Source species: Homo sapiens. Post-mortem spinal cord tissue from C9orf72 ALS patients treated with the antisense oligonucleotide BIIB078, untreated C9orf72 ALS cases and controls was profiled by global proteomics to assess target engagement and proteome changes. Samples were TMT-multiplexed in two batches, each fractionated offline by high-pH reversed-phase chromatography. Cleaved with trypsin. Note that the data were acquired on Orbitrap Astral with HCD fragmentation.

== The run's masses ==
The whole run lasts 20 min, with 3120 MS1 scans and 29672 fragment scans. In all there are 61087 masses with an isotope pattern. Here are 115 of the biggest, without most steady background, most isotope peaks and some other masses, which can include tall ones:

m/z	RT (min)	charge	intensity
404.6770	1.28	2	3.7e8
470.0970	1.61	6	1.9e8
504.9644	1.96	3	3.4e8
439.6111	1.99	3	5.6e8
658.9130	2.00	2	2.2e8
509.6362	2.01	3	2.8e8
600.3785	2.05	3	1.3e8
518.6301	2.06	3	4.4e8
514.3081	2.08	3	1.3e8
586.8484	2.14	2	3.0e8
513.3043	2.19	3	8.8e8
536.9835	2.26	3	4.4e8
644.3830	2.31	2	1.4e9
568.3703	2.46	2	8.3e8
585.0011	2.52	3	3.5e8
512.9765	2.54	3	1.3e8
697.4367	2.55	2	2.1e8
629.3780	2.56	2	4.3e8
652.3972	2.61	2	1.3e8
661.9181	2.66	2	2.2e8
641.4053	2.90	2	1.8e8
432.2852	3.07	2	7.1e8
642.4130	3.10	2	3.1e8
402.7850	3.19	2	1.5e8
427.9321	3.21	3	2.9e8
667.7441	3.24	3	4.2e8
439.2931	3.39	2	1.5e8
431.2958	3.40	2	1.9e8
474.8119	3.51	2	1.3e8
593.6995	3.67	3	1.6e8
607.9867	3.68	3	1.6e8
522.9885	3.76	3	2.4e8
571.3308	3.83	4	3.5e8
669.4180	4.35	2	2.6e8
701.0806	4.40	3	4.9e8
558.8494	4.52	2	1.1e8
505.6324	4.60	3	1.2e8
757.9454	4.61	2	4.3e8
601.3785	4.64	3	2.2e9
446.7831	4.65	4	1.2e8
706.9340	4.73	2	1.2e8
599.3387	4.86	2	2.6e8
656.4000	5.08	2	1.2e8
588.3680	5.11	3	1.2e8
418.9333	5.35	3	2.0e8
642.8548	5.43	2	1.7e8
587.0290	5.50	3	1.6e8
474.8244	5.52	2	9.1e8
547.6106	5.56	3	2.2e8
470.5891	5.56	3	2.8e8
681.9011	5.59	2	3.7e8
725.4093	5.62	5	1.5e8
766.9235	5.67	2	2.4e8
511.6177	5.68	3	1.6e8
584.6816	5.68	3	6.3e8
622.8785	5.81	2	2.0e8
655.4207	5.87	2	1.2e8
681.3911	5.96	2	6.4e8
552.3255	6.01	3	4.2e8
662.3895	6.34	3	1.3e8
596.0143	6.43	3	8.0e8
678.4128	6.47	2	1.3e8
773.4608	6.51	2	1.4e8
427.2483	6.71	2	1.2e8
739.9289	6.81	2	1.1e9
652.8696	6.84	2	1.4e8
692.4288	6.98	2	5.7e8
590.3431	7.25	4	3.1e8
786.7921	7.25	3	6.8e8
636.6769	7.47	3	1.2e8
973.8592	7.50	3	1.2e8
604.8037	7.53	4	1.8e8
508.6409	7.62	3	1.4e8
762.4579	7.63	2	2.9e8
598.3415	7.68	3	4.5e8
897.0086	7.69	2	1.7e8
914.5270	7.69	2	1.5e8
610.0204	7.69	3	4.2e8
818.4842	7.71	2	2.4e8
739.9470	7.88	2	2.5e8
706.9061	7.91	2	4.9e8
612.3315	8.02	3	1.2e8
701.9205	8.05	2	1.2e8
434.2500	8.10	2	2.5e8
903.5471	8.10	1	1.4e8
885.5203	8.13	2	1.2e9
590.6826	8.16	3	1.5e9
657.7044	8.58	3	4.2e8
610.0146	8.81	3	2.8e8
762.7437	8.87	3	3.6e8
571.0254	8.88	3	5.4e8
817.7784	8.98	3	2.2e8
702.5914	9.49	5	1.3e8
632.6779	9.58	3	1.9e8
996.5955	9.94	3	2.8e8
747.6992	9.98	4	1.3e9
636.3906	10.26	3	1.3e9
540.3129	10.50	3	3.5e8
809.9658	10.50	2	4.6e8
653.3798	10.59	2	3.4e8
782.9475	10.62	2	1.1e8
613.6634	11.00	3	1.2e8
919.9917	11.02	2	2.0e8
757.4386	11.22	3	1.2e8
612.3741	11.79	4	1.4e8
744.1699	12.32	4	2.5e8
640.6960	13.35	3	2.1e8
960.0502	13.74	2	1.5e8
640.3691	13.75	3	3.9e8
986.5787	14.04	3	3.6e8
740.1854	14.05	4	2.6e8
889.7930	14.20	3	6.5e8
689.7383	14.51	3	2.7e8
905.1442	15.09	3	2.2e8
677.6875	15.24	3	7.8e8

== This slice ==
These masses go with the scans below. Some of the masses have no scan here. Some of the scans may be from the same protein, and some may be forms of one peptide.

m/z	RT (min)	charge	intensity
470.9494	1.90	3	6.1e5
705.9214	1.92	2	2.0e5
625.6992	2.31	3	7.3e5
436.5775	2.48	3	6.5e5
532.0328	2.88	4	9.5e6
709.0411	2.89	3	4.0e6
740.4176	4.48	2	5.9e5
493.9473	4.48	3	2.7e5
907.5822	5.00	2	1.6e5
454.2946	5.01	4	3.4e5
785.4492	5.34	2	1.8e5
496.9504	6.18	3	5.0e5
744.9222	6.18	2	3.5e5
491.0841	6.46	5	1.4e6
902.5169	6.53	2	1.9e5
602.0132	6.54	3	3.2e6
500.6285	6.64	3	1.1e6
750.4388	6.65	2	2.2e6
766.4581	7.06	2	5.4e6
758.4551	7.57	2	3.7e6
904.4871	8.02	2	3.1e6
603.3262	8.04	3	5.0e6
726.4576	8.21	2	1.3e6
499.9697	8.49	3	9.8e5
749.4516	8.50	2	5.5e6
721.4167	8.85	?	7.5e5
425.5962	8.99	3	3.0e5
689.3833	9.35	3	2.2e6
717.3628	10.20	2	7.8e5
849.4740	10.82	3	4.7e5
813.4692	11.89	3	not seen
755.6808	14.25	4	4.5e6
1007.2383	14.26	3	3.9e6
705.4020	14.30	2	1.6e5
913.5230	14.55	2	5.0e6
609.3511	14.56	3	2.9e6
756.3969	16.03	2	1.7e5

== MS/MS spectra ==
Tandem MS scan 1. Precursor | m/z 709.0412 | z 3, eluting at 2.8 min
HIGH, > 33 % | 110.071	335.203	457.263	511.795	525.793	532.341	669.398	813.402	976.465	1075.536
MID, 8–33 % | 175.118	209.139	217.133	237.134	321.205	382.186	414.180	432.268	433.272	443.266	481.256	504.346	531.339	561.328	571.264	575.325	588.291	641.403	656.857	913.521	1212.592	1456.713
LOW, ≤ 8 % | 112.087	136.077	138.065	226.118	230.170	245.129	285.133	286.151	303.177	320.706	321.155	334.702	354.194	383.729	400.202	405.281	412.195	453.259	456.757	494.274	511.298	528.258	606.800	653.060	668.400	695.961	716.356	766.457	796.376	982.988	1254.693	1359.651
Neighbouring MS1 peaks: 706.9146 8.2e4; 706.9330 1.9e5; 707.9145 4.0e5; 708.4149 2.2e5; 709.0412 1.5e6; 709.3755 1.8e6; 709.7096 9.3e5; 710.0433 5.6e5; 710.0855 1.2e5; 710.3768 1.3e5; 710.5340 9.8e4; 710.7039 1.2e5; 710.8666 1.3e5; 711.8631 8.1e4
Peak annotations:
y1 +R	175.118
y2 +Q	303.177
y5 +PGM	588.291
y6 +Q	716.356
y7 +P	813.402
y8 +Y	976.465
y9 +V	1075.536
y10 +H	1212.592
y10 2+	606.800
y11 +F	1359.651
y12 +P	1456.713
b1 +[TMTpro]-Q	433.272
b2 +V	532.341
b3 +H	669.398
b3 2+	335.203
b4 +P	766.457
b4 2+	383.729
b5 +F	913.521
b5 2+	457.263
b6 2+ +H	525.793
b7 2+ +V	575.325
b8 2+ +Y	656.857
y2-NH3	286.151
y5-NH3	571.264
y7-NH3	796.376
a1	405.281
a2	504.346
a3	641.403
int VH-CO	209.139
int PF-CO	217.133
int PQ	226.118
int VH	237.134
int PF	245.129
int FH	285.133
int HPF	382.186
int QPGM	414.180
int VHPF	481.256
immonium H	110.071
immonium R-NH3	112.087
immonium Y	136.077
Candidates, best first:
- [TMTpro]-QVHPFHVYPQPGMQR | very high
Source protein: BAG family molecular chaperone regulator 3 (BAG3, O95817)

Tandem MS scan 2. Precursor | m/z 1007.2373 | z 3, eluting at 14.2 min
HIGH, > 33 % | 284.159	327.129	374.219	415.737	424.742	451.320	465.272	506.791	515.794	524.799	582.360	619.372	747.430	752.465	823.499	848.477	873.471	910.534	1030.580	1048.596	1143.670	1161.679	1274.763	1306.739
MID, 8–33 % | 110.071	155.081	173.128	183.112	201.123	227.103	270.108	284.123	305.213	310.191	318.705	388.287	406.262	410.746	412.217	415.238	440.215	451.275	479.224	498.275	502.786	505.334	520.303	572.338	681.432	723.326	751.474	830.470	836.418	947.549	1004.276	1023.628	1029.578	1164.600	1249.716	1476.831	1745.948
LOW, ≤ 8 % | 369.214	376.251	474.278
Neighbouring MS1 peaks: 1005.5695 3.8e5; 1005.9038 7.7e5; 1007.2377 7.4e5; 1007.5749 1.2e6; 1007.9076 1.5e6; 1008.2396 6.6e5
Peak annotations:
y1 +K[TMTpro]	451.320
y2 +M	582.360
y3 +V	681.432
y4 +A	752.465
y5 +A	823.499
y6 +S	910.534
y7 +I	1023.628
y9 +PE	1249.716
y10 +G	1306.739
y12 +GI	1476.831
y15 +PGD	1745.948
y15 2+	873.471
b1 +[TMTpro]-T	406.262
b3 +GG	520.303
b4 +V	619.372
b5 +Q	747.430
b6 +T	848.477
b7 +V	947.549
b8 +T	1048.596
b9 +L	1161.679
b10 +I	1274.763
b6-H2O	830.470
b8-H2O	1030.580
b9-H2O	1143.670
int PG	155.081
int TV-CO	173.128
int TV-H2O	183.112
int TV	201.123
int PE	227.103
int PGD	270.108
int GPE	284.123
int PGDG	327.129
int PGDGI	440.215
whole tag	305.213
Candidates, best first:
- [TMTpro]-TGGVQTVTLIPGDGIGPEISAAVMK[TMTpro] | very high
Source protein: Isocitrate dehydrogenase [NAD] subunit alpha, mitochondrial (IDH3A, P50213)

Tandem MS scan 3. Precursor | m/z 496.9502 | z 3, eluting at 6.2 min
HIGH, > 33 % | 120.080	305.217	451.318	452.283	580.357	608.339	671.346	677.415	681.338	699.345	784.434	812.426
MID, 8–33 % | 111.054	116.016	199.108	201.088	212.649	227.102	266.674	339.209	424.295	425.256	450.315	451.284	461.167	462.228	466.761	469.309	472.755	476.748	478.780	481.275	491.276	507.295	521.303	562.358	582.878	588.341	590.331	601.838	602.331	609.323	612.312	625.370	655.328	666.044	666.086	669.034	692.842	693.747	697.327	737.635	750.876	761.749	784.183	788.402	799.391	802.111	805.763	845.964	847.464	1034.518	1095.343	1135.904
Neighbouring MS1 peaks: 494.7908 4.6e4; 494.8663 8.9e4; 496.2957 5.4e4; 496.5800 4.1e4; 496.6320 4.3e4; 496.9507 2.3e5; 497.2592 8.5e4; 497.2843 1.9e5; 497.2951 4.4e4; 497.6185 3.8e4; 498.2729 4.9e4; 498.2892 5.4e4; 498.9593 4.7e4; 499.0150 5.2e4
Peak annotations:
y1 +K[TMTpro]	451.318
y2 +E	580.357
y3 +P	677.415
y3 2+	339.209
b1 +[TMTpro]-F	452.283
b2 +C[Carbamidomethyl]	612.312
b3 +S	699.345
b4 +L	812.426
y2-H2O	562.358
b3-H2O	681.338
a1	424.295
a3	671.346
a4	784.434
precursor-NH3 3+	491.276
int PE-CO	199.108
int PE	227.102
immonium F	120.080
Candidates, best first:
- [TMTpro]-FC[Carbamidomethyl]SLPEK[TMTpro] | very high
Source protein: Tripeptidyl-peptidase 2 (TPP2, P29144)

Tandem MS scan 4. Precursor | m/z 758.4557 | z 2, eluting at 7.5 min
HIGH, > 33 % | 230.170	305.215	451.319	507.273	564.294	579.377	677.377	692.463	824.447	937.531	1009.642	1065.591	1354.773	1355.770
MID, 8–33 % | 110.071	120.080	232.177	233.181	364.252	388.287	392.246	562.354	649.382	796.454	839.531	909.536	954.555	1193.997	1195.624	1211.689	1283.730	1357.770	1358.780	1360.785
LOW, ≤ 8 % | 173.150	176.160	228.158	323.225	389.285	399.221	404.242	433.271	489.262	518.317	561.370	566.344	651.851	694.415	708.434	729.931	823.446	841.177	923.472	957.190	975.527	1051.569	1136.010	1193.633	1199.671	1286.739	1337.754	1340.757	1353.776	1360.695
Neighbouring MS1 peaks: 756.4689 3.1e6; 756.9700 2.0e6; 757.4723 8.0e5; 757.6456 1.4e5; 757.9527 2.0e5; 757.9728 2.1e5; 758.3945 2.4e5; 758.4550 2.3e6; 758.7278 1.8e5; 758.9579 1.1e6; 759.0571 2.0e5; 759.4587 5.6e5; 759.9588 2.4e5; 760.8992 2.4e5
Peak annotations:
y1 +K[TMTpro]	451.319
y2 +Q	579.377
y3 +L	692.463
y4 +F	839.531
y6 +GL	1009.642
b1 +[TMTpro]-S	392.246
b2 +D	507.273
b3 +G	564.294
b4 +L	677.377
b5 +F	824.447
b6 +L	937.531
b7 +Q	1065.591
y2-H2O	561.370
y2-NH3	562.354
b2-H2O	489.262
a1	364.252
a4	649.382
a5	796.454
a6	909.536
immonium F	120.080
whole tag	305.215
Candidates, best first:
- [TMTpro]-SDGLFLQK[TMTpro] | very high
Source protein: Isocitrate dehydrogenase [NAD] subunit alpha, mitochondrial (IDH3A, P50213)

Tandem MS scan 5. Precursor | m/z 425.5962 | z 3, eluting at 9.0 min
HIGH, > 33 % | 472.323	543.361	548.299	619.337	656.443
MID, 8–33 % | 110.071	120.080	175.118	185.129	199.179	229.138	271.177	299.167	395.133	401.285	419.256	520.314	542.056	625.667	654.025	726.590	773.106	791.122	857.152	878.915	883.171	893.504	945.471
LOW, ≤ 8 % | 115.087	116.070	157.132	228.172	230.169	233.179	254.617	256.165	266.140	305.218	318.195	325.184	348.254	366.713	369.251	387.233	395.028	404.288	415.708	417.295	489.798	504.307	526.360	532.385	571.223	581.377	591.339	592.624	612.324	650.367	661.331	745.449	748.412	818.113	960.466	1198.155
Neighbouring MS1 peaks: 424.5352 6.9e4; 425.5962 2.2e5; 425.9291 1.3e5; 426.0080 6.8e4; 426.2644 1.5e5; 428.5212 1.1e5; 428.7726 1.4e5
Peak annotations:
y1 +R	175.118
y3 +LL	401.285
y4 +A	472.323
y5 +A	543.361
y6 +L	656.443
b1 +[TMTpro]-N	419.256
b2 +E	548.299
b3 +A	619.337
y2-NH3	271.177
a3	591.339
int AL-CO	157.132
int AL	185.129
int ALA	256.165
int LAAL	369.251
Candidates, best first:
- [TMTpro]-NEALAALLR | very high
Source protein: Plastin-3 (PLS3, P13797)

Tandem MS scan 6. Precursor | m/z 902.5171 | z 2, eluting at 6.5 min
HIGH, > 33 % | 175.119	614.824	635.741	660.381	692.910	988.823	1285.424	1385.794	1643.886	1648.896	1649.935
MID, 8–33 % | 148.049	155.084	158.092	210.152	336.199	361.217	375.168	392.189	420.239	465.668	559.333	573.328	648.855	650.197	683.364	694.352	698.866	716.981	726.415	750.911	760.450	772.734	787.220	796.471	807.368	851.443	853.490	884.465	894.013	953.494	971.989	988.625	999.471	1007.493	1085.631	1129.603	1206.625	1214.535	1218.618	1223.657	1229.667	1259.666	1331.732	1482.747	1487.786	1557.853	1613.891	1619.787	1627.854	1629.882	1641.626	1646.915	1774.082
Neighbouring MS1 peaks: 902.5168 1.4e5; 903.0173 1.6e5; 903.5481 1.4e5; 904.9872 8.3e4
Peak annotations:
y1 +R	175.119
y3 +VS	361.217
y5 +WL	660.381
y8 2+ +K[TMTpro]YE	692.910
b1 +[TMTpro]-D	420.239
b8	1629.882
y1-NH3	158.092
precursor-NH3 2+	894.013
Candidates, best first:
- [TMTpro]-DK[TMTpro]YEWLVSR | high
Source protein: Rho GTPase-activating protein 35 (ARHGAP35, Q9NRY4)

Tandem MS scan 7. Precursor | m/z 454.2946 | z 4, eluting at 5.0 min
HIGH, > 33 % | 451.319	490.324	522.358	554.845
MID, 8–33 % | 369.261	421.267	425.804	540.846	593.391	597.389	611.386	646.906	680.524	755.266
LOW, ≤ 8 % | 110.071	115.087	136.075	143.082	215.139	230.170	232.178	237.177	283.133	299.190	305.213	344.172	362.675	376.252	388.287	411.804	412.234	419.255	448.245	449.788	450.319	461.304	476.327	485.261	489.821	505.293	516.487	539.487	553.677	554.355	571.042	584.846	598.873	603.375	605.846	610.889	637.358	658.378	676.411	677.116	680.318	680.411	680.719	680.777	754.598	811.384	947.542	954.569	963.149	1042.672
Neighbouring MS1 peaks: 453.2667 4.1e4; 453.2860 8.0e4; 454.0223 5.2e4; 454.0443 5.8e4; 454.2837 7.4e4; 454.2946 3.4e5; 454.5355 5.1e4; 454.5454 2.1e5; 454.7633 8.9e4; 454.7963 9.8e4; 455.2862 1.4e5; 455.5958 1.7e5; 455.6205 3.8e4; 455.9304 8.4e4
Peak annotations:
y1 +K[TMTpro]	451.319
y2 +A	522.358
y3 +A	593.391
b1 2+ +[TMTpro]-K[TMTpro]	369.261
b2 2+ +I	425.804
b3 2+ +E	490.324
b4 2+ +E	554.845
b5 2+ +I	611.386
b6 2+ +A	646.906
y6-NH3	947.542
precursor-H2O 4+	449.788
int AA-CO	115.087
int AA	143.082
int IEEI	485.261
whole tag	305.213
Candidates, best first:
- [TMTpro]-K[TMTpro]IEEIAAK[TMTpro] | very high
Source protein: Complement C5 (C5, P01031)

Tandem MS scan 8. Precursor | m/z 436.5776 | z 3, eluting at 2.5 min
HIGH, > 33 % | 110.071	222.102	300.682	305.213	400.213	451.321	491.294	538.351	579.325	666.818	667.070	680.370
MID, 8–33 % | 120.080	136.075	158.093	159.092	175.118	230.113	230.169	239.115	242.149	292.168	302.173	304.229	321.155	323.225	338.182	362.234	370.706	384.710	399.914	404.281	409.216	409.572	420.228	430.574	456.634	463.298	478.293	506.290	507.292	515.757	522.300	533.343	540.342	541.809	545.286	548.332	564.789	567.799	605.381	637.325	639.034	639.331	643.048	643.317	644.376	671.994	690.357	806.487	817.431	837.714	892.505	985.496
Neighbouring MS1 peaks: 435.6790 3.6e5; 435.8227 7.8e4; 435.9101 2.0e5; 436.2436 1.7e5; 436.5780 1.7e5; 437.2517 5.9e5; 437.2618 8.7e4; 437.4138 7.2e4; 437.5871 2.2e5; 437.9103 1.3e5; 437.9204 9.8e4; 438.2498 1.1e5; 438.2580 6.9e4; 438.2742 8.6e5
Peak annotations:
y1 +R	175.118
y2 +Y	338.182
y4 +AL	522.300
y5 +G	579.325
y6 +T	680.370
y7 +H	817.431
y7 2+	409.216
b1 +[TMTpro]-W	491.294
y1-NH3	158.093
y2-NH3	321.155
y7-H2O 2+	400.213
b4-H2O 2+	384.710
b5-H2O 2+	420.228
a1	463.298
precursor-H2O 3+	430.574
int TGA	230.113
int GAL	242.149
immonium H	110.071
immonium Y	136.075
immonium W	159.092
whole tag	305.213
Candidates, best first:
- [TMTpro]-WHTGALYR | very high
Source protein: Amino acid transporter heavy chain SLC3A2 (SLC3A2, P08195)

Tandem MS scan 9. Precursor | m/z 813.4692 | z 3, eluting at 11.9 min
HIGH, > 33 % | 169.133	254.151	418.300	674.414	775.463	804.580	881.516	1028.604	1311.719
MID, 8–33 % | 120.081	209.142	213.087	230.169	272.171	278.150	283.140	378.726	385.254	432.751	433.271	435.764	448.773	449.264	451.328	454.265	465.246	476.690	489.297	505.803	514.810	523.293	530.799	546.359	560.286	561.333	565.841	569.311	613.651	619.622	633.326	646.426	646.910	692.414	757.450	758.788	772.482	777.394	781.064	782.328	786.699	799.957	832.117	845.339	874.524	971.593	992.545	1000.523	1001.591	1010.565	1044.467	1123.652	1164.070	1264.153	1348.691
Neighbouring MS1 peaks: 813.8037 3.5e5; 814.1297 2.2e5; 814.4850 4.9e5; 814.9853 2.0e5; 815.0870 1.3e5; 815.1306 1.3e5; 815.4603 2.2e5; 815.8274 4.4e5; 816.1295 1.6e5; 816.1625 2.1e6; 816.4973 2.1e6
Peak annotations:
y2 +PR	272.171
y3 +L	385.254
y8	881.516
y9 +E	1010.565
y10 +L	1123.652
y12 +ST	1311.719
b1 +[TMTpro]-L	418.300
b3 +GA	546.359
b4 +Q	674.414
b5 +T	775.463
b7 +PV	971.593
b8 +G	1028.604
y8-NH3 2+	432.751
y9-H2O	992.545
b5-H2O	757.450
int PVG	254.151
int PGQ	283.140
Candidates, best first:
- [TMTpro]-LGAQTPVGVSTLEPGQTLLPR | very high
Source protein: FERM, ARHGEF and pleckstrin domain-containing protein 2 (FARP2, O94887)

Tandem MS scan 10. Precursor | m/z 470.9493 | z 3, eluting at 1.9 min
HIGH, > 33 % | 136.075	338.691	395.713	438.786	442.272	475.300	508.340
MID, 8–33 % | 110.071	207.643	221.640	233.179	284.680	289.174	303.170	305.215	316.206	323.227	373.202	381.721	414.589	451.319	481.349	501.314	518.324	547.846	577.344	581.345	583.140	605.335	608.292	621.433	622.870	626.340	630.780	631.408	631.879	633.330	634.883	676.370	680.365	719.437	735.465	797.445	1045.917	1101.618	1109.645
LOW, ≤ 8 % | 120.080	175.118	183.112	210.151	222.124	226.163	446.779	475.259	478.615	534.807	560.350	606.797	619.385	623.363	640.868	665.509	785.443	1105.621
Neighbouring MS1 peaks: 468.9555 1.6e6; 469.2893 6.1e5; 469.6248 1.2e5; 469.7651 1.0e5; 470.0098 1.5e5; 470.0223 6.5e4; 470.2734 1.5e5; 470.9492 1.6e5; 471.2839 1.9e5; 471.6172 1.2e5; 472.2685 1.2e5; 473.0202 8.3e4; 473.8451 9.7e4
Peak annotations:
y1 +K[TMTpro]	451.319
y1 2+	226.163
y2 +G	508.340
y3 +I	621.433
y4 +N	735.465
b1 +[TMTpro]-H	442.272
b1 2+	221.640
b2 +Y	605.335
b2 2+	303.170
b3 +A	676.370
b3 2+	338.691
b4 2+ +N	395.713
a2	577.344
immonium H	110.071
immonium Y	136.075
whole tag	305.215
Candidates, best first:
- [TMTpro]-HYANIGK[TMTpro] | very high
Source protein: Regulator of microtubule dynamics protein 2 (RMDN2, Q96LZ7)

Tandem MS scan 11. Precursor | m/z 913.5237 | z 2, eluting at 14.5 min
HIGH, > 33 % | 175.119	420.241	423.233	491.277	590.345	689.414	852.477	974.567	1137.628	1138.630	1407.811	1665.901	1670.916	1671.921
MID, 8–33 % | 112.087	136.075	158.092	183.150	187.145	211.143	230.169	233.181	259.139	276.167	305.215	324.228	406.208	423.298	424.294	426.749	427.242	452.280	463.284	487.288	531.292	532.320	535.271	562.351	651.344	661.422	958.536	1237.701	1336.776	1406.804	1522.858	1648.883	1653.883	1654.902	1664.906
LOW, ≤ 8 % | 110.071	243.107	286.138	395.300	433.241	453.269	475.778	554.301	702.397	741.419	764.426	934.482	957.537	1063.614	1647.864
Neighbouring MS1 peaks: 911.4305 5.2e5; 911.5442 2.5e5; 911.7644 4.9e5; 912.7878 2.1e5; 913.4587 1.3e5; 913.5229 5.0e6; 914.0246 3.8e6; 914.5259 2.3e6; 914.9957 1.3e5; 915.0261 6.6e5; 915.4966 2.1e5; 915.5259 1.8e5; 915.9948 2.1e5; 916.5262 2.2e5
Peak annotations:
y1 +R	175.119
y2 +T	276.167
y3 +F	423.233
y5 +VE	651.344
y6 +L	764.426
y8 +PI	974.567
y9 +Y	1137.628
y12 +AVV	1406.804
b1 +[TMTpro]-D	420.241
b2 +A	491.277
b3 +V	590.345
b4 +V	689.414
b5 +Y	852.477
y1-NH3	158.092
y2-NH3	259.139
y3-NH3	406.208
y8-NH3	957.537
a2	463.284
a3	562.351
a4	661.422
int PI-CO	183.150
int PI	211.143
int PIL	324.228
int PILV	423.298
int AVVY	433.241
int YPIL	487.288
immonium R-NH3	112.087
immonium Y	136.075
whole tag	305.215
y9 isotope	1138.630
Candidates, best first:
- [TMTpro]-DAVVYPILVEFTR | very high
Source protein: Hypoxia up-regulated protein 1 (HYOU1, Q9Y4L1)

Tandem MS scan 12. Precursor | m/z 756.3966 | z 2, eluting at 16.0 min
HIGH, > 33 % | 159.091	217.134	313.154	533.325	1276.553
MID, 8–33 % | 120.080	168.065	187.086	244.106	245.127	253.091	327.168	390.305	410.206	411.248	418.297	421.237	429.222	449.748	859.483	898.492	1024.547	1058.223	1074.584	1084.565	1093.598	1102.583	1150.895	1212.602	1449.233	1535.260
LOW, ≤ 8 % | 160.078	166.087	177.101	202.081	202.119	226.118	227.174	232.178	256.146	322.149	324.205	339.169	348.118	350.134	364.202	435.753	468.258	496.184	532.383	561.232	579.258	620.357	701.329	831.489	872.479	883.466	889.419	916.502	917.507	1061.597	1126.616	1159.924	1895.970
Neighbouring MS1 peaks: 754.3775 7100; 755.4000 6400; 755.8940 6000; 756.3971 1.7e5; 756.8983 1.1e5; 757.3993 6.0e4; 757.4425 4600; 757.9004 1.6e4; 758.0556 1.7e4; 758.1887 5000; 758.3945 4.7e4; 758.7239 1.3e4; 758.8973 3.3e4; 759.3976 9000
Peak annotations:
y1 +F	166.087
y2 +F	313.154
y3 +P	410.206
b1 +[TMTpro]-I	418.297
b2 +D	533.325
b5 +PQT	859.483
b6 +G	916.502
b7 +W	1102.583
b6-H2O	898.492
b7-H2O	1084.565
a1	390.305
a5	831.489
a7	1074.584
int PF-CO	217.134
int PQ	226.118
int GW	244.106
int PF	245.127
int PQT	327.168
immonium F	120.080
immonium W	159.091
Candidates, best first:
- [TMTpro]-IDPQTGWPFF | very high
Source protein: BAG family molecular chaperone regulator 3 (BAG3, O95817)

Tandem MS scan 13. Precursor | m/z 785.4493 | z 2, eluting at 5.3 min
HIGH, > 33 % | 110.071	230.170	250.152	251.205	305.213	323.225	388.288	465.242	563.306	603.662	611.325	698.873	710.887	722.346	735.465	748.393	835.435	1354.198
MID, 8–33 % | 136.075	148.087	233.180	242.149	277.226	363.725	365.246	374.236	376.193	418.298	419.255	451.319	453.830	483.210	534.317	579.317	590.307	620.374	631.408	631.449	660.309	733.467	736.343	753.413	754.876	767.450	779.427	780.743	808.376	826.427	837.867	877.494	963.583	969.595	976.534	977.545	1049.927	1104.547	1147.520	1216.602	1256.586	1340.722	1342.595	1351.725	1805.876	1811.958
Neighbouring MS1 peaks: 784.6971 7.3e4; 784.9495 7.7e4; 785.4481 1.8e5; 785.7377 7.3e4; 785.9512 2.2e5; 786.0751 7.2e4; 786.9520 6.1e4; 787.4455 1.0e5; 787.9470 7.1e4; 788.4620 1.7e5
Peak annotations:
y1 +K[TMTpro]	451.319
y4 +GLN	735.465
y6 +DL	963.583
b1 +[TMTpro]-C[Carbamidomethyl]	465.242
b4 +AAD	722.346
b5 +L	835.435
a3	579.317
whole tag	305.213
Candidates, best first:
- [TMTpro]-C[Carbamidomethyl]AADLGLNK[TMTpro] | high
Source protein: Adenosine 5'-monophosphoramidase HINT1 (HINT1, P49773)

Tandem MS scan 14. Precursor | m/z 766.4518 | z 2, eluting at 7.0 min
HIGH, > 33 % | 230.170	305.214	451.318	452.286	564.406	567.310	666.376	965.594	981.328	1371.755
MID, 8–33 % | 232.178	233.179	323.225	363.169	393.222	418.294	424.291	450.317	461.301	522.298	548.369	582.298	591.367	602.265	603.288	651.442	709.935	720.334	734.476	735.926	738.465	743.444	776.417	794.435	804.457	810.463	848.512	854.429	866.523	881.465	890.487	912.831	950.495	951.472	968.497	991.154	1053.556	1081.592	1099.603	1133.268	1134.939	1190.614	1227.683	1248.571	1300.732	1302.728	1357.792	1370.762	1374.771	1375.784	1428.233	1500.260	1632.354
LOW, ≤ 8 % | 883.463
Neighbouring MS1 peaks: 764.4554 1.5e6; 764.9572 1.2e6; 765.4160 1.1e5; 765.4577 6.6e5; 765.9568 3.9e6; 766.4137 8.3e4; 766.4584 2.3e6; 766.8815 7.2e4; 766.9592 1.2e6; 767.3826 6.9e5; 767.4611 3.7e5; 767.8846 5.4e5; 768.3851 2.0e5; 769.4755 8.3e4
Peak annotations:
y1 +K[TMTpro]	451.318
y2 +L	564.406
y3 +S	651.442
y4 +S	738.465
y5 +Q	866.523
y6 +V	965.594
b1 +[TMTpro]-F	452.286
b2 +D	567.310
b3 +V	666.376
b4 +Q	794.435
b5 +S	881.465
b6 +S	968.497
b7 +L	1081.592
y5-H2O	848.512
b4-H2O	776.417
b6-H2O	950.495
b6-NH3	951.472
a1	424.291
whole tag	305.214
Candidates, best first:
- [TMTpro]-FDVQSSLK[TMTpro] | very high
Source protein: Tripeptidyl-peptidase 2 (TPP2, P29144)

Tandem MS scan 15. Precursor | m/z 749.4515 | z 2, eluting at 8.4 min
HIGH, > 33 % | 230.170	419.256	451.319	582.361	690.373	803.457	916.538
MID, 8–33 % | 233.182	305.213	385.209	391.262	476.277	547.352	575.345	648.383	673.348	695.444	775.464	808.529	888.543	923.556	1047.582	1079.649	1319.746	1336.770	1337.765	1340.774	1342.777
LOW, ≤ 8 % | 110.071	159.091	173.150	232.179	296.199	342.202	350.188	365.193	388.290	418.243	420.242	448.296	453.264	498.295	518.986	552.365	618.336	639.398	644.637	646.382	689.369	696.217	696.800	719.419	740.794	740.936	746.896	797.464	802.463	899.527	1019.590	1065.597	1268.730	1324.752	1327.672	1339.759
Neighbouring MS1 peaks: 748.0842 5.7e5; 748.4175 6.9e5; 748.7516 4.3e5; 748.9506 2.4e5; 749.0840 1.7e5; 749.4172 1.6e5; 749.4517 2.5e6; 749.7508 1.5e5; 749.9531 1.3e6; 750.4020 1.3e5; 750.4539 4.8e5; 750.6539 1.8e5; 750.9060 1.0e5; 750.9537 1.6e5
Peak annotations:
y1 +K[TMTpro]	451.319
y2 +M	582.361
y3 +L	695.444
y4 +L	808.529
y5 +D	923.556
y7 +GV	1079.649
b1 +[TMTpro]-N	419.256
b2 +G	476.277
b3 +V	575.345
b4 +D	690.373
b5 +L	803.457
b6 +L	916.538
b7 +M	1047.582
b4-NH3	673.348
a1	391.262
a3	547.352
a5	775.464
a6	888.543
a7	1019.590
precursor-NH3 2+	740.936
int DLL	342.202
int GVDL	385.209
whole tag	305.213
Candidates, best first:
- [TMTpro]-NGVDLLMK[TMTpro] | very high
Source protein: Actin-related protein 2/3 complex subunit 5 (ARPC5, O15511) (or a close relative)

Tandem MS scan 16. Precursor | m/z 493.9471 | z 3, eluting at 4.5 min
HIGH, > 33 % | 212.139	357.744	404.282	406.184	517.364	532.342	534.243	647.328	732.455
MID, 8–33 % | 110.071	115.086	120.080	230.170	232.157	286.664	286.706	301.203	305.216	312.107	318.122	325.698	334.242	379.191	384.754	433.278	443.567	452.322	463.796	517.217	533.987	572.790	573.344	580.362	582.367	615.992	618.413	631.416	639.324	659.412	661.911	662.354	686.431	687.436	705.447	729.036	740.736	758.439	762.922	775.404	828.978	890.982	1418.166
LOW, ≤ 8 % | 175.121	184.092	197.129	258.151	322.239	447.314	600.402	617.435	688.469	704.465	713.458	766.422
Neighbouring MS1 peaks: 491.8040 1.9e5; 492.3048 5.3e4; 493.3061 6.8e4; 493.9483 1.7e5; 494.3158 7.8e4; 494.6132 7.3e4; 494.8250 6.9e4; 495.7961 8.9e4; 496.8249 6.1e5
Peak annotations:
y1 +R	175.121
y3 +AC[Carbamidomethyl]	406.184
y4 +Q	534.243
y5 +L	647.328
b1 +[TMTpro]-V	404.282
b2 +L	517.364
b3 +T	618.413
b4 +S	705.447
y2-NH3	318.122
y4-NH3	517.217
b3-H2O	600.402
b4-H2O	687.436
whole tag	305.216
Candidates, best first:
- [TMTpro]-VLTSQLQAC[Carbamidomethyl]R | very high
Source protein: Guanine nucleotide exchange factor DBS (MCF2L, O15068)

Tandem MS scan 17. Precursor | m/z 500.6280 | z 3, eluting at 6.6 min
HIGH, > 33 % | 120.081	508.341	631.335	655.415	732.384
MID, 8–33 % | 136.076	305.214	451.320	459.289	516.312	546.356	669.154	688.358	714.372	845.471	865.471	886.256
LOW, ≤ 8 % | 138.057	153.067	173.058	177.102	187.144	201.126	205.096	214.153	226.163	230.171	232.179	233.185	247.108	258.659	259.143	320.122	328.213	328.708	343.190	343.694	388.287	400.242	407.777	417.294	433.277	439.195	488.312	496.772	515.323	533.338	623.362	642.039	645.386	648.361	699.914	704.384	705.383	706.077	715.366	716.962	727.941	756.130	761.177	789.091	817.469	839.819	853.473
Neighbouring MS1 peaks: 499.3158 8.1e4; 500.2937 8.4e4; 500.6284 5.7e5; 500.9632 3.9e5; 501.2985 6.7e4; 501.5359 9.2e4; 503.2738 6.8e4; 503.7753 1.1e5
Peak annotations:
y1 +K[TMTpro]	451.320
y1 2+	226.163
y2 +G	508.341
y3 +F	655.415
y3 2+	328.213
b2 +[TMTpro]-PG	459.289
b3 +G	516.312
b4 +D	631.335
b5 +T	732.384
b6 +I	845.471
b5-H2O	714.372
a3	488.312
a6	817.469
int FG-CO	177.102
int FG	205.096
immonium F	120.081
whole tag	305.214
Candidates, best first:
- [TMTpro]-PGGDTIFGK[TMTpro] | very high
Source protein: Adenosine 5'-monophosphoramidase HINT1 (HINT1, P49773)

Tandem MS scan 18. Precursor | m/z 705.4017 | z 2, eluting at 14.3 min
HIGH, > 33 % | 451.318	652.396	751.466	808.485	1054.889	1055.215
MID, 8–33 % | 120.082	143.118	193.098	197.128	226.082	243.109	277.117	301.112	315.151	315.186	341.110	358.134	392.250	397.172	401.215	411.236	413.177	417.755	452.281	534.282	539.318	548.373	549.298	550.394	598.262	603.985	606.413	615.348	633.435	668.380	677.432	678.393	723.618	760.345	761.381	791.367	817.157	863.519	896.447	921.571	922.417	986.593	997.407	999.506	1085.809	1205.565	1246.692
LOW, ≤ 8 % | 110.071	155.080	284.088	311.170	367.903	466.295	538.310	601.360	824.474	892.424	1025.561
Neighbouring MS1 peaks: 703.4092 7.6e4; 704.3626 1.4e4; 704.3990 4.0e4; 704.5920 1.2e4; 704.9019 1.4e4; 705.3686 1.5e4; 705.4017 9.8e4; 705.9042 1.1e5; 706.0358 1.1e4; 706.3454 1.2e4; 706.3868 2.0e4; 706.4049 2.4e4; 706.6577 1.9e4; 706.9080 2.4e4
Peak annotations:
b1 +[TMTpro]-F	452.281
b2 +S	539.318
b3 +L	652.396
b4 +V	751.466
b5 +G	808.485
b6 +I	921.571
int GGQ	243.109
int GQD	301.112
int GGQD	358.134
immonium F	120.082
Candidates, best first:
- [TMTpro]-FSLVGIGGQDL | very high
Source protein: Plastin-3 (PLS3, P13797) (or a close relative)

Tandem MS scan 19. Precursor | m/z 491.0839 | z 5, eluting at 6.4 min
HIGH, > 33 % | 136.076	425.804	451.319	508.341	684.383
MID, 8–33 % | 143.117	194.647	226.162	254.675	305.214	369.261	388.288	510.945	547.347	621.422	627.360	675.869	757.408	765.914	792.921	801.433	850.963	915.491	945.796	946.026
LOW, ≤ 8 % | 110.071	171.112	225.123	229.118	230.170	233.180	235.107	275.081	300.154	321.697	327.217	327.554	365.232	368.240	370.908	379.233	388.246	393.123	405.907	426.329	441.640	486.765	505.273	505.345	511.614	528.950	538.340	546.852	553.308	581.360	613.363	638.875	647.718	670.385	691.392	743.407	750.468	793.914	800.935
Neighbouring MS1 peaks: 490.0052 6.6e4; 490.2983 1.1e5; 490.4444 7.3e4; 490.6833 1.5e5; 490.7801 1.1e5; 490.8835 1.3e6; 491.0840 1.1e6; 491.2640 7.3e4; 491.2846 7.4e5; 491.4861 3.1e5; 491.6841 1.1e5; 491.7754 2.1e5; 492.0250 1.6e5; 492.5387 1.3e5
Peak annotations:
y1 +K[TMTpro]	451.319
y1 2+	226.162
y2 +G	508.341
y2 2+	254.675
y3 +L	621.422
y4 +E	750.468
b1 2+ +[TMTpro]-K[TMTpro]	369.261
b2 2+ +L	425.804
b4 2+ +EN	547.347
b5 2+ +C[Carbamidomethyl]	627.360
b6 2+ +N	684.383
b7 2+ +Y	765.914
b8 2+ +A	801.433
b9 2+ +V	850.963
b10 2+ +E	915.491
b4-H2O 2+	538.340
b6-NH3 2+	675.869
b7-NH3 2+	757.408
b8-NH3 2+	792.921
int AV-CO	143.117
int AV	171.112
int VE	229.118
int YA	235.107
int NC[Carbamidomethyl]	275.081
int AVE	300.154
immonium Y	136.076
whole tag	305.214
Candidates, best first:
- [TMTpro]-K[TMTpro]LENC[Carbamidomethyl]NYAVELGK[TMTpro] at M+1 | moderate
- [TMTpro]-K[TMTpro]IENC[Carbamidomethyl]NYAVELGK[TMTpro] at M+1 | very low
Source protein: Plastin-3 (PLS3, P13797) (or a close relative)

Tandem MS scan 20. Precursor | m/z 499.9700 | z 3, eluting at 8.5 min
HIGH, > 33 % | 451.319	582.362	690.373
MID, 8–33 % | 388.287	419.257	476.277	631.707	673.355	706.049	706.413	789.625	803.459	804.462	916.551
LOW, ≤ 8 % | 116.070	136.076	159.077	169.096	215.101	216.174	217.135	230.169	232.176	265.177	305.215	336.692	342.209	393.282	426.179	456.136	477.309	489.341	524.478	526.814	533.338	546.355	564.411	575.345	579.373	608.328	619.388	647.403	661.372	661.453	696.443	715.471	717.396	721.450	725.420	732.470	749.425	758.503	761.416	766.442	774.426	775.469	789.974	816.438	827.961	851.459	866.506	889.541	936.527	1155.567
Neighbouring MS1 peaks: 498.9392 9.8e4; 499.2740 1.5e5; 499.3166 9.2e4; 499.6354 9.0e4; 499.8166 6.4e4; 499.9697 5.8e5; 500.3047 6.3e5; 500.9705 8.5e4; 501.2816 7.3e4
Same neutral mass as scan 15, at another charge and at about the same time. Recurring here: scan 15's b1, b2, b3, b4, b5, b6, y1 and y2.
Peak annotations:
y1 +K[TMTpro]	451.319
y2 +M	582.362
b1 +[TMTpro]-N	419.257
b2 +G	476.277
b3 +V	575.345
b4 +D	690.373
b5 +L	803.459
b6 +L	916.551
b4-NH3	673.355
int VD	215.101
whole tag	305.215
Candidates, best first:
- [TMTpro]-NGVDLLMK[TMTpro] | very high
Source protein: Actin-related protein 2/3 complex subunit 5 (ARPC5, O15511) (or a close relative)

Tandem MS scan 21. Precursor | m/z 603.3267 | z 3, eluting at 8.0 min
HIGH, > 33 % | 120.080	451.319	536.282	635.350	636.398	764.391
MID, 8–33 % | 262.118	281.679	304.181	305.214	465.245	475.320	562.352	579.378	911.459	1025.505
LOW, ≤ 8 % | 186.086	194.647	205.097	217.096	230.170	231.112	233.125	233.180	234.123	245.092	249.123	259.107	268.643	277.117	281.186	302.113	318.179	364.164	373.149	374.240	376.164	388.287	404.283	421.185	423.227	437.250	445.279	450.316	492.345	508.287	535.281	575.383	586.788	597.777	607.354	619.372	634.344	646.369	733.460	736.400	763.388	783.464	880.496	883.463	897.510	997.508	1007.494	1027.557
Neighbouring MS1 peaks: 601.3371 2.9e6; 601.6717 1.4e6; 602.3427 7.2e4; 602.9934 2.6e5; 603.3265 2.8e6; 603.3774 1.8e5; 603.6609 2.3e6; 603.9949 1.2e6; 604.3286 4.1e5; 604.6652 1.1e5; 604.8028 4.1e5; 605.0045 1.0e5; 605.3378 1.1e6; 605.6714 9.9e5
Peak annotations:
y1 +K[TMTpro]	451.319
y2 +Q	579.378
y3 +G	636.398
y4 +F	783.464
y5 +N	897.510
b1 +[TMTpro]-C[Carbamidomethyl]	465.245
b2 +A	536.282
b3 +V	635.350
b4 +E	764.391
b5 +F	911.459
b6 +N	1025.505
y2-NH3	562.352
y2-NH3 2+	281.679
y3-NH3	619.372
y6-NH3	1027.557
b6-H2O	1007.494
a1	437.250
a2	508.287
a3	607.354
a4	736.400
a5	883.463
a6	997.508
int GQ	186.086
int FG	205.097
int FN-CO	234.123
int EF-CO	249.123
int EF-H2O	259.107
int FN	262.118
int EF	277.117
immonium F	120.080
whole tag	305.214
Candidates, best first:
- [TMTpro]-C[Carbamidomethyl]AVEFNFGQK[TMTpro] | very high
Source protein: Heterogeneous nuclear ribonucleoprotein U (HNRNPU, Q00839)

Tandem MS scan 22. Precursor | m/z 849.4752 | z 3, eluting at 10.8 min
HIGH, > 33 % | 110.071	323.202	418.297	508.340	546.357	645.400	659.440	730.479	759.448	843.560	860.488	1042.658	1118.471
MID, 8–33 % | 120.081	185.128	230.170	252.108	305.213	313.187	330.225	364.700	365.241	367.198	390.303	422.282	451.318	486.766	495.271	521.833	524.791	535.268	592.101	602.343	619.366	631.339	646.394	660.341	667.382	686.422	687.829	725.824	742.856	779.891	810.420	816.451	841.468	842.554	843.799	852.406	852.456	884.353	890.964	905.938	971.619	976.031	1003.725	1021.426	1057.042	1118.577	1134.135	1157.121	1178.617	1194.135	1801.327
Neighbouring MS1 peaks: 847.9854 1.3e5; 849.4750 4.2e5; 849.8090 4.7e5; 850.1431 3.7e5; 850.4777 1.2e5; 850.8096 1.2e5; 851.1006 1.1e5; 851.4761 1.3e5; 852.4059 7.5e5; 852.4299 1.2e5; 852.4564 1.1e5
Peak annotations:
y1 +K[TMTpro]	451.318
y2 +G	508.340
y3 +H	645.400
y3 2+	323.202
y4 +N	759.448
y5 +T	860.488
y6 2+ +E	495.271
y7 +E	1118.577
b1 +[TMTpro]-L	418.297
b2 +Q	546.357
b3 +L	659.440
b4 +A	730.479
b5 +L	843.560
b6 +Q	971.619
b7 +A	1042.658
y10-NH3 2+	687.829
y12-NH3 2+	779.891
a1	390.303
precursor-NH3 3+	843.799
int LA	185.128
int NH	252.108
int QLA	313.187
immonium H	110.071
whole tag	305.213
Candidates, best first:
- [TMTpro]-LQLALQALGSEEETNHGK[TMTpro] | very high
Source protein: Liprin-beta-1 (PPFIBP1, Q86W92)

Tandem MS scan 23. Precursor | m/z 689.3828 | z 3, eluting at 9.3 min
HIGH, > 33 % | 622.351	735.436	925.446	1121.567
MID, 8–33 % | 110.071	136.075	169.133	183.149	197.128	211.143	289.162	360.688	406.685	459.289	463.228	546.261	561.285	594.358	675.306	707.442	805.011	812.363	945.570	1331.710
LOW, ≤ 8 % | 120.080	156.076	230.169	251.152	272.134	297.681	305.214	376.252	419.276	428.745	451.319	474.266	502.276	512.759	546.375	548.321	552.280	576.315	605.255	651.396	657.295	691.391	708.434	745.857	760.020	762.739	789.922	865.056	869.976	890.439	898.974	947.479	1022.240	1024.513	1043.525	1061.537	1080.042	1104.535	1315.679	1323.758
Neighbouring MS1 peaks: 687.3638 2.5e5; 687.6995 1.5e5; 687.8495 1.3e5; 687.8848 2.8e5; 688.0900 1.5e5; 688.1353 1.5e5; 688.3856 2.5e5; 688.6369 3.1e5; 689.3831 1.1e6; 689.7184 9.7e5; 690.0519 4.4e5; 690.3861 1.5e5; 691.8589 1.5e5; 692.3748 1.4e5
Peak annotations:
y2 +NR	289.162
y5 +GAE	546.261
y6 +E	675.306
y7 +H	812.363
y7 2+	406.685
y8 +L	925.446
y8 2+	463.228
y9 +V	1024.513
y9 2+	512.759
y10 +P	1121.567
y10 2+	561.285
y12 +PI	1331.710
b2 +[TMTpro]-PG	459.289
b3 +Y	622.351
b4 +I	735.436
b6 +PI	945.570
y2-NH3	272.134
y6-H2O	657.295
y10-NH3	1104.535
y10-H2O 2+	552.280
a3	594.358
a4	707.442
int PV-CO	169.133
int IP-CO	183.149
int PV	197.128
int IP	211.143
int LH	251.152
int PVLHE	576.315
immonium H	110.071
immonium Y	136.075
whole tag	305.214
Candidates, best first:
- [TMTpro]-PGYIPIPVLHEGAENR | very high
Source protein: BAG family molecular chaperone regulator 3 (BAG3, O95817)

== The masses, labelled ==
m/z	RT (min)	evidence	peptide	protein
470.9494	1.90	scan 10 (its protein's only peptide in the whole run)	[TMTpro]-HYANIGK[TMTpro]	RMDN2 (rests on one peptide)
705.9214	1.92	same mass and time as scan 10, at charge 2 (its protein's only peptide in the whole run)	[TMTpro]-HYANIGK[TMTpro]	RMDN2 (rests on one peptide)
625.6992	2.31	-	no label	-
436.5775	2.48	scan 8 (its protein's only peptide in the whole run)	[TMTpro]-WHTGALYR	SLC3A2 (rests on one peptide)
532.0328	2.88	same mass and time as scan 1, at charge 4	[TMTpro]-QVHPFHVYPQPGMQR	BAG3
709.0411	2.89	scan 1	[TMTpro]-QVHPFHVYPQPGMQR	BAG3
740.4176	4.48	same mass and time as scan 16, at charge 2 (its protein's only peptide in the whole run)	[TMTpro]-VLTSQLQAC[Carbamidomethyl]R	MCF2L (rests on one peptide)
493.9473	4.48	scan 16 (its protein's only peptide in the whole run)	[TMTpro]-VLTSQLQAC[Carbamidomethyl]R	MCF2L (rests on one peptide)
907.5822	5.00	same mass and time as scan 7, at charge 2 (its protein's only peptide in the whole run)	[TMTpro]-K[TMTpro]IEEIAAK[TMTpro]	C5 (rests on one peptide)
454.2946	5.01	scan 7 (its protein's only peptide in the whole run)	[TMTpro]-K[TMTpro]IEEIAAK[TMTpro]	C5 (rests on one peptide)
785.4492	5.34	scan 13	[TMTpro]-C[Carbamidomethyl]AADLGLNK[TMTpro]	HINT1
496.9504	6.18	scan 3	[TMTpro]-FC[Carbamidomethyl]SLPEK[TMTpro]	TPP2
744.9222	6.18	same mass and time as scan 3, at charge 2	[TMTpro]-FC[Carbamidomethyl]SLPEK[TMTpro]	TPP2
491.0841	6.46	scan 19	[TMTpro]-K[TMTpro]LENC[Carbamidomethyl]NYAVELGK[TMTpro] at M+1 (I or L uncertain)	PLS3 (or a close relative)
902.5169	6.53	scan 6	[TMTpro]-DK[TMTpro]YEWLVSR	ARHGAP35
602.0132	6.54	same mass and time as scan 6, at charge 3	[TMTpro]-DK[TMTpro]YEWLVSR	ARHGAP35
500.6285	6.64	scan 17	[TMTpro]-PGGDTIFGK[TMTpro]	HINT1
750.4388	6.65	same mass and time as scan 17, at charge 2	[TMTpro]-PGGDTIFGK[TMTpro]	HINT1
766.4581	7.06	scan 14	[TMTpro]-FDVQSSLK[TMTpro]	TPP2
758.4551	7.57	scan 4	[TMTpro]-SDGLFLQK[TMTpro]	IDH3A
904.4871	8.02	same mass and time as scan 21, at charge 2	[TMTpro]-C[Carbamidomethyl]AVEFNFGQK[TMTpro]	HNRNPU
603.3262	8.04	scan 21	[TMTpro]-C[Carbamidomethyl]AVEFNFGQK[TMTpro]	HNRNPU
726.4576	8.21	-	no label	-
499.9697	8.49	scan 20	[TMTpro]-NGVDLLMK[TMTpro]	ARPC5 (or a close relative)
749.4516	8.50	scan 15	[TMTpro]-NGVDLLMK[TMTpro]	ARPC5 (or a close relative)
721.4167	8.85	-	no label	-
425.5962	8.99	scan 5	[TMTpro]-NEALAALLR	PLS3
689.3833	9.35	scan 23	[TMTpro]-PGYIPIPVLHEGAENR	BAG3
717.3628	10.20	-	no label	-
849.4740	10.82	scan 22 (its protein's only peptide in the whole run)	[TMTpro]-LQLALQALGSEEETNHGK[TMTpro]	PPFIBP1 (rests on one peptide)
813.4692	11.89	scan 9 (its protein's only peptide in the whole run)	[TMTpro]-LGAQTPVGVSTLEPGQTLLPR	FARP2 (rests on one peptide)
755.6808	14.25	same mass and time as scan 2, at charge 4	[TMTpro]-TGGVQTVTLIPGDGIGPEISAAVMK[TMTpro]	IDH3A
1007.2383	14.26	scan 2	[TMTpro]-TGGVQTVTLIPGDGIGPEISAAVMK[TMTpro]	IDH3A
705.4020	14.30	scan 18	[TMTpro]-FSLVGIGGQDL	PLS3 (or a close relative)
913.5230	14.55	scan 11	[TMTpro]-DAVVYPILVEFTR	HYOU1
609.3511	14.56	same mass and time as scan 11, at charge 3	[TMTpro]-DAVVYPILVEFTR	HYOU1
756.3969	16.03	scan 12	[TMTpro]-IDPQTGWPFF	BAG3

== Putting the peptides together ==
- Scans 1, 12 and 23: 3 peptides of BAG family molecular chaperone regulator 3 (BAG3, O95817). These scans cover residues 30-39 and 91-121 of its 575 residues.
- Scans 2 and 4: 2 peptides of Isocitrate dehydrogenase [NAD] subunit alpha, mitochondrial (IDH3A, P50213). These scans cover residues 28-52 and 207-214 of its 366 residues.
- Scans 3 and 14: 2 peptides of Tripeptidyl-peptidase 2 (TPP2, P29144). These scans cover residues 709-715 and 773-780 of its 1249 residues.
- Scans 5, 18 and 19: 3 peptides of Plastin-3 (PLS3, P13797). These scans cover residues 248-256, 459-471 and 476-486 of its 630 residues. 2 of the peptides could also come from a close relative.
- Scans 13 and 17: 2 peptides of Adenosine 5'-monophosphoramidase HINT1 (HINT1, P49773). These scans cover residues 13-21 and 84-92 of its 126 residues.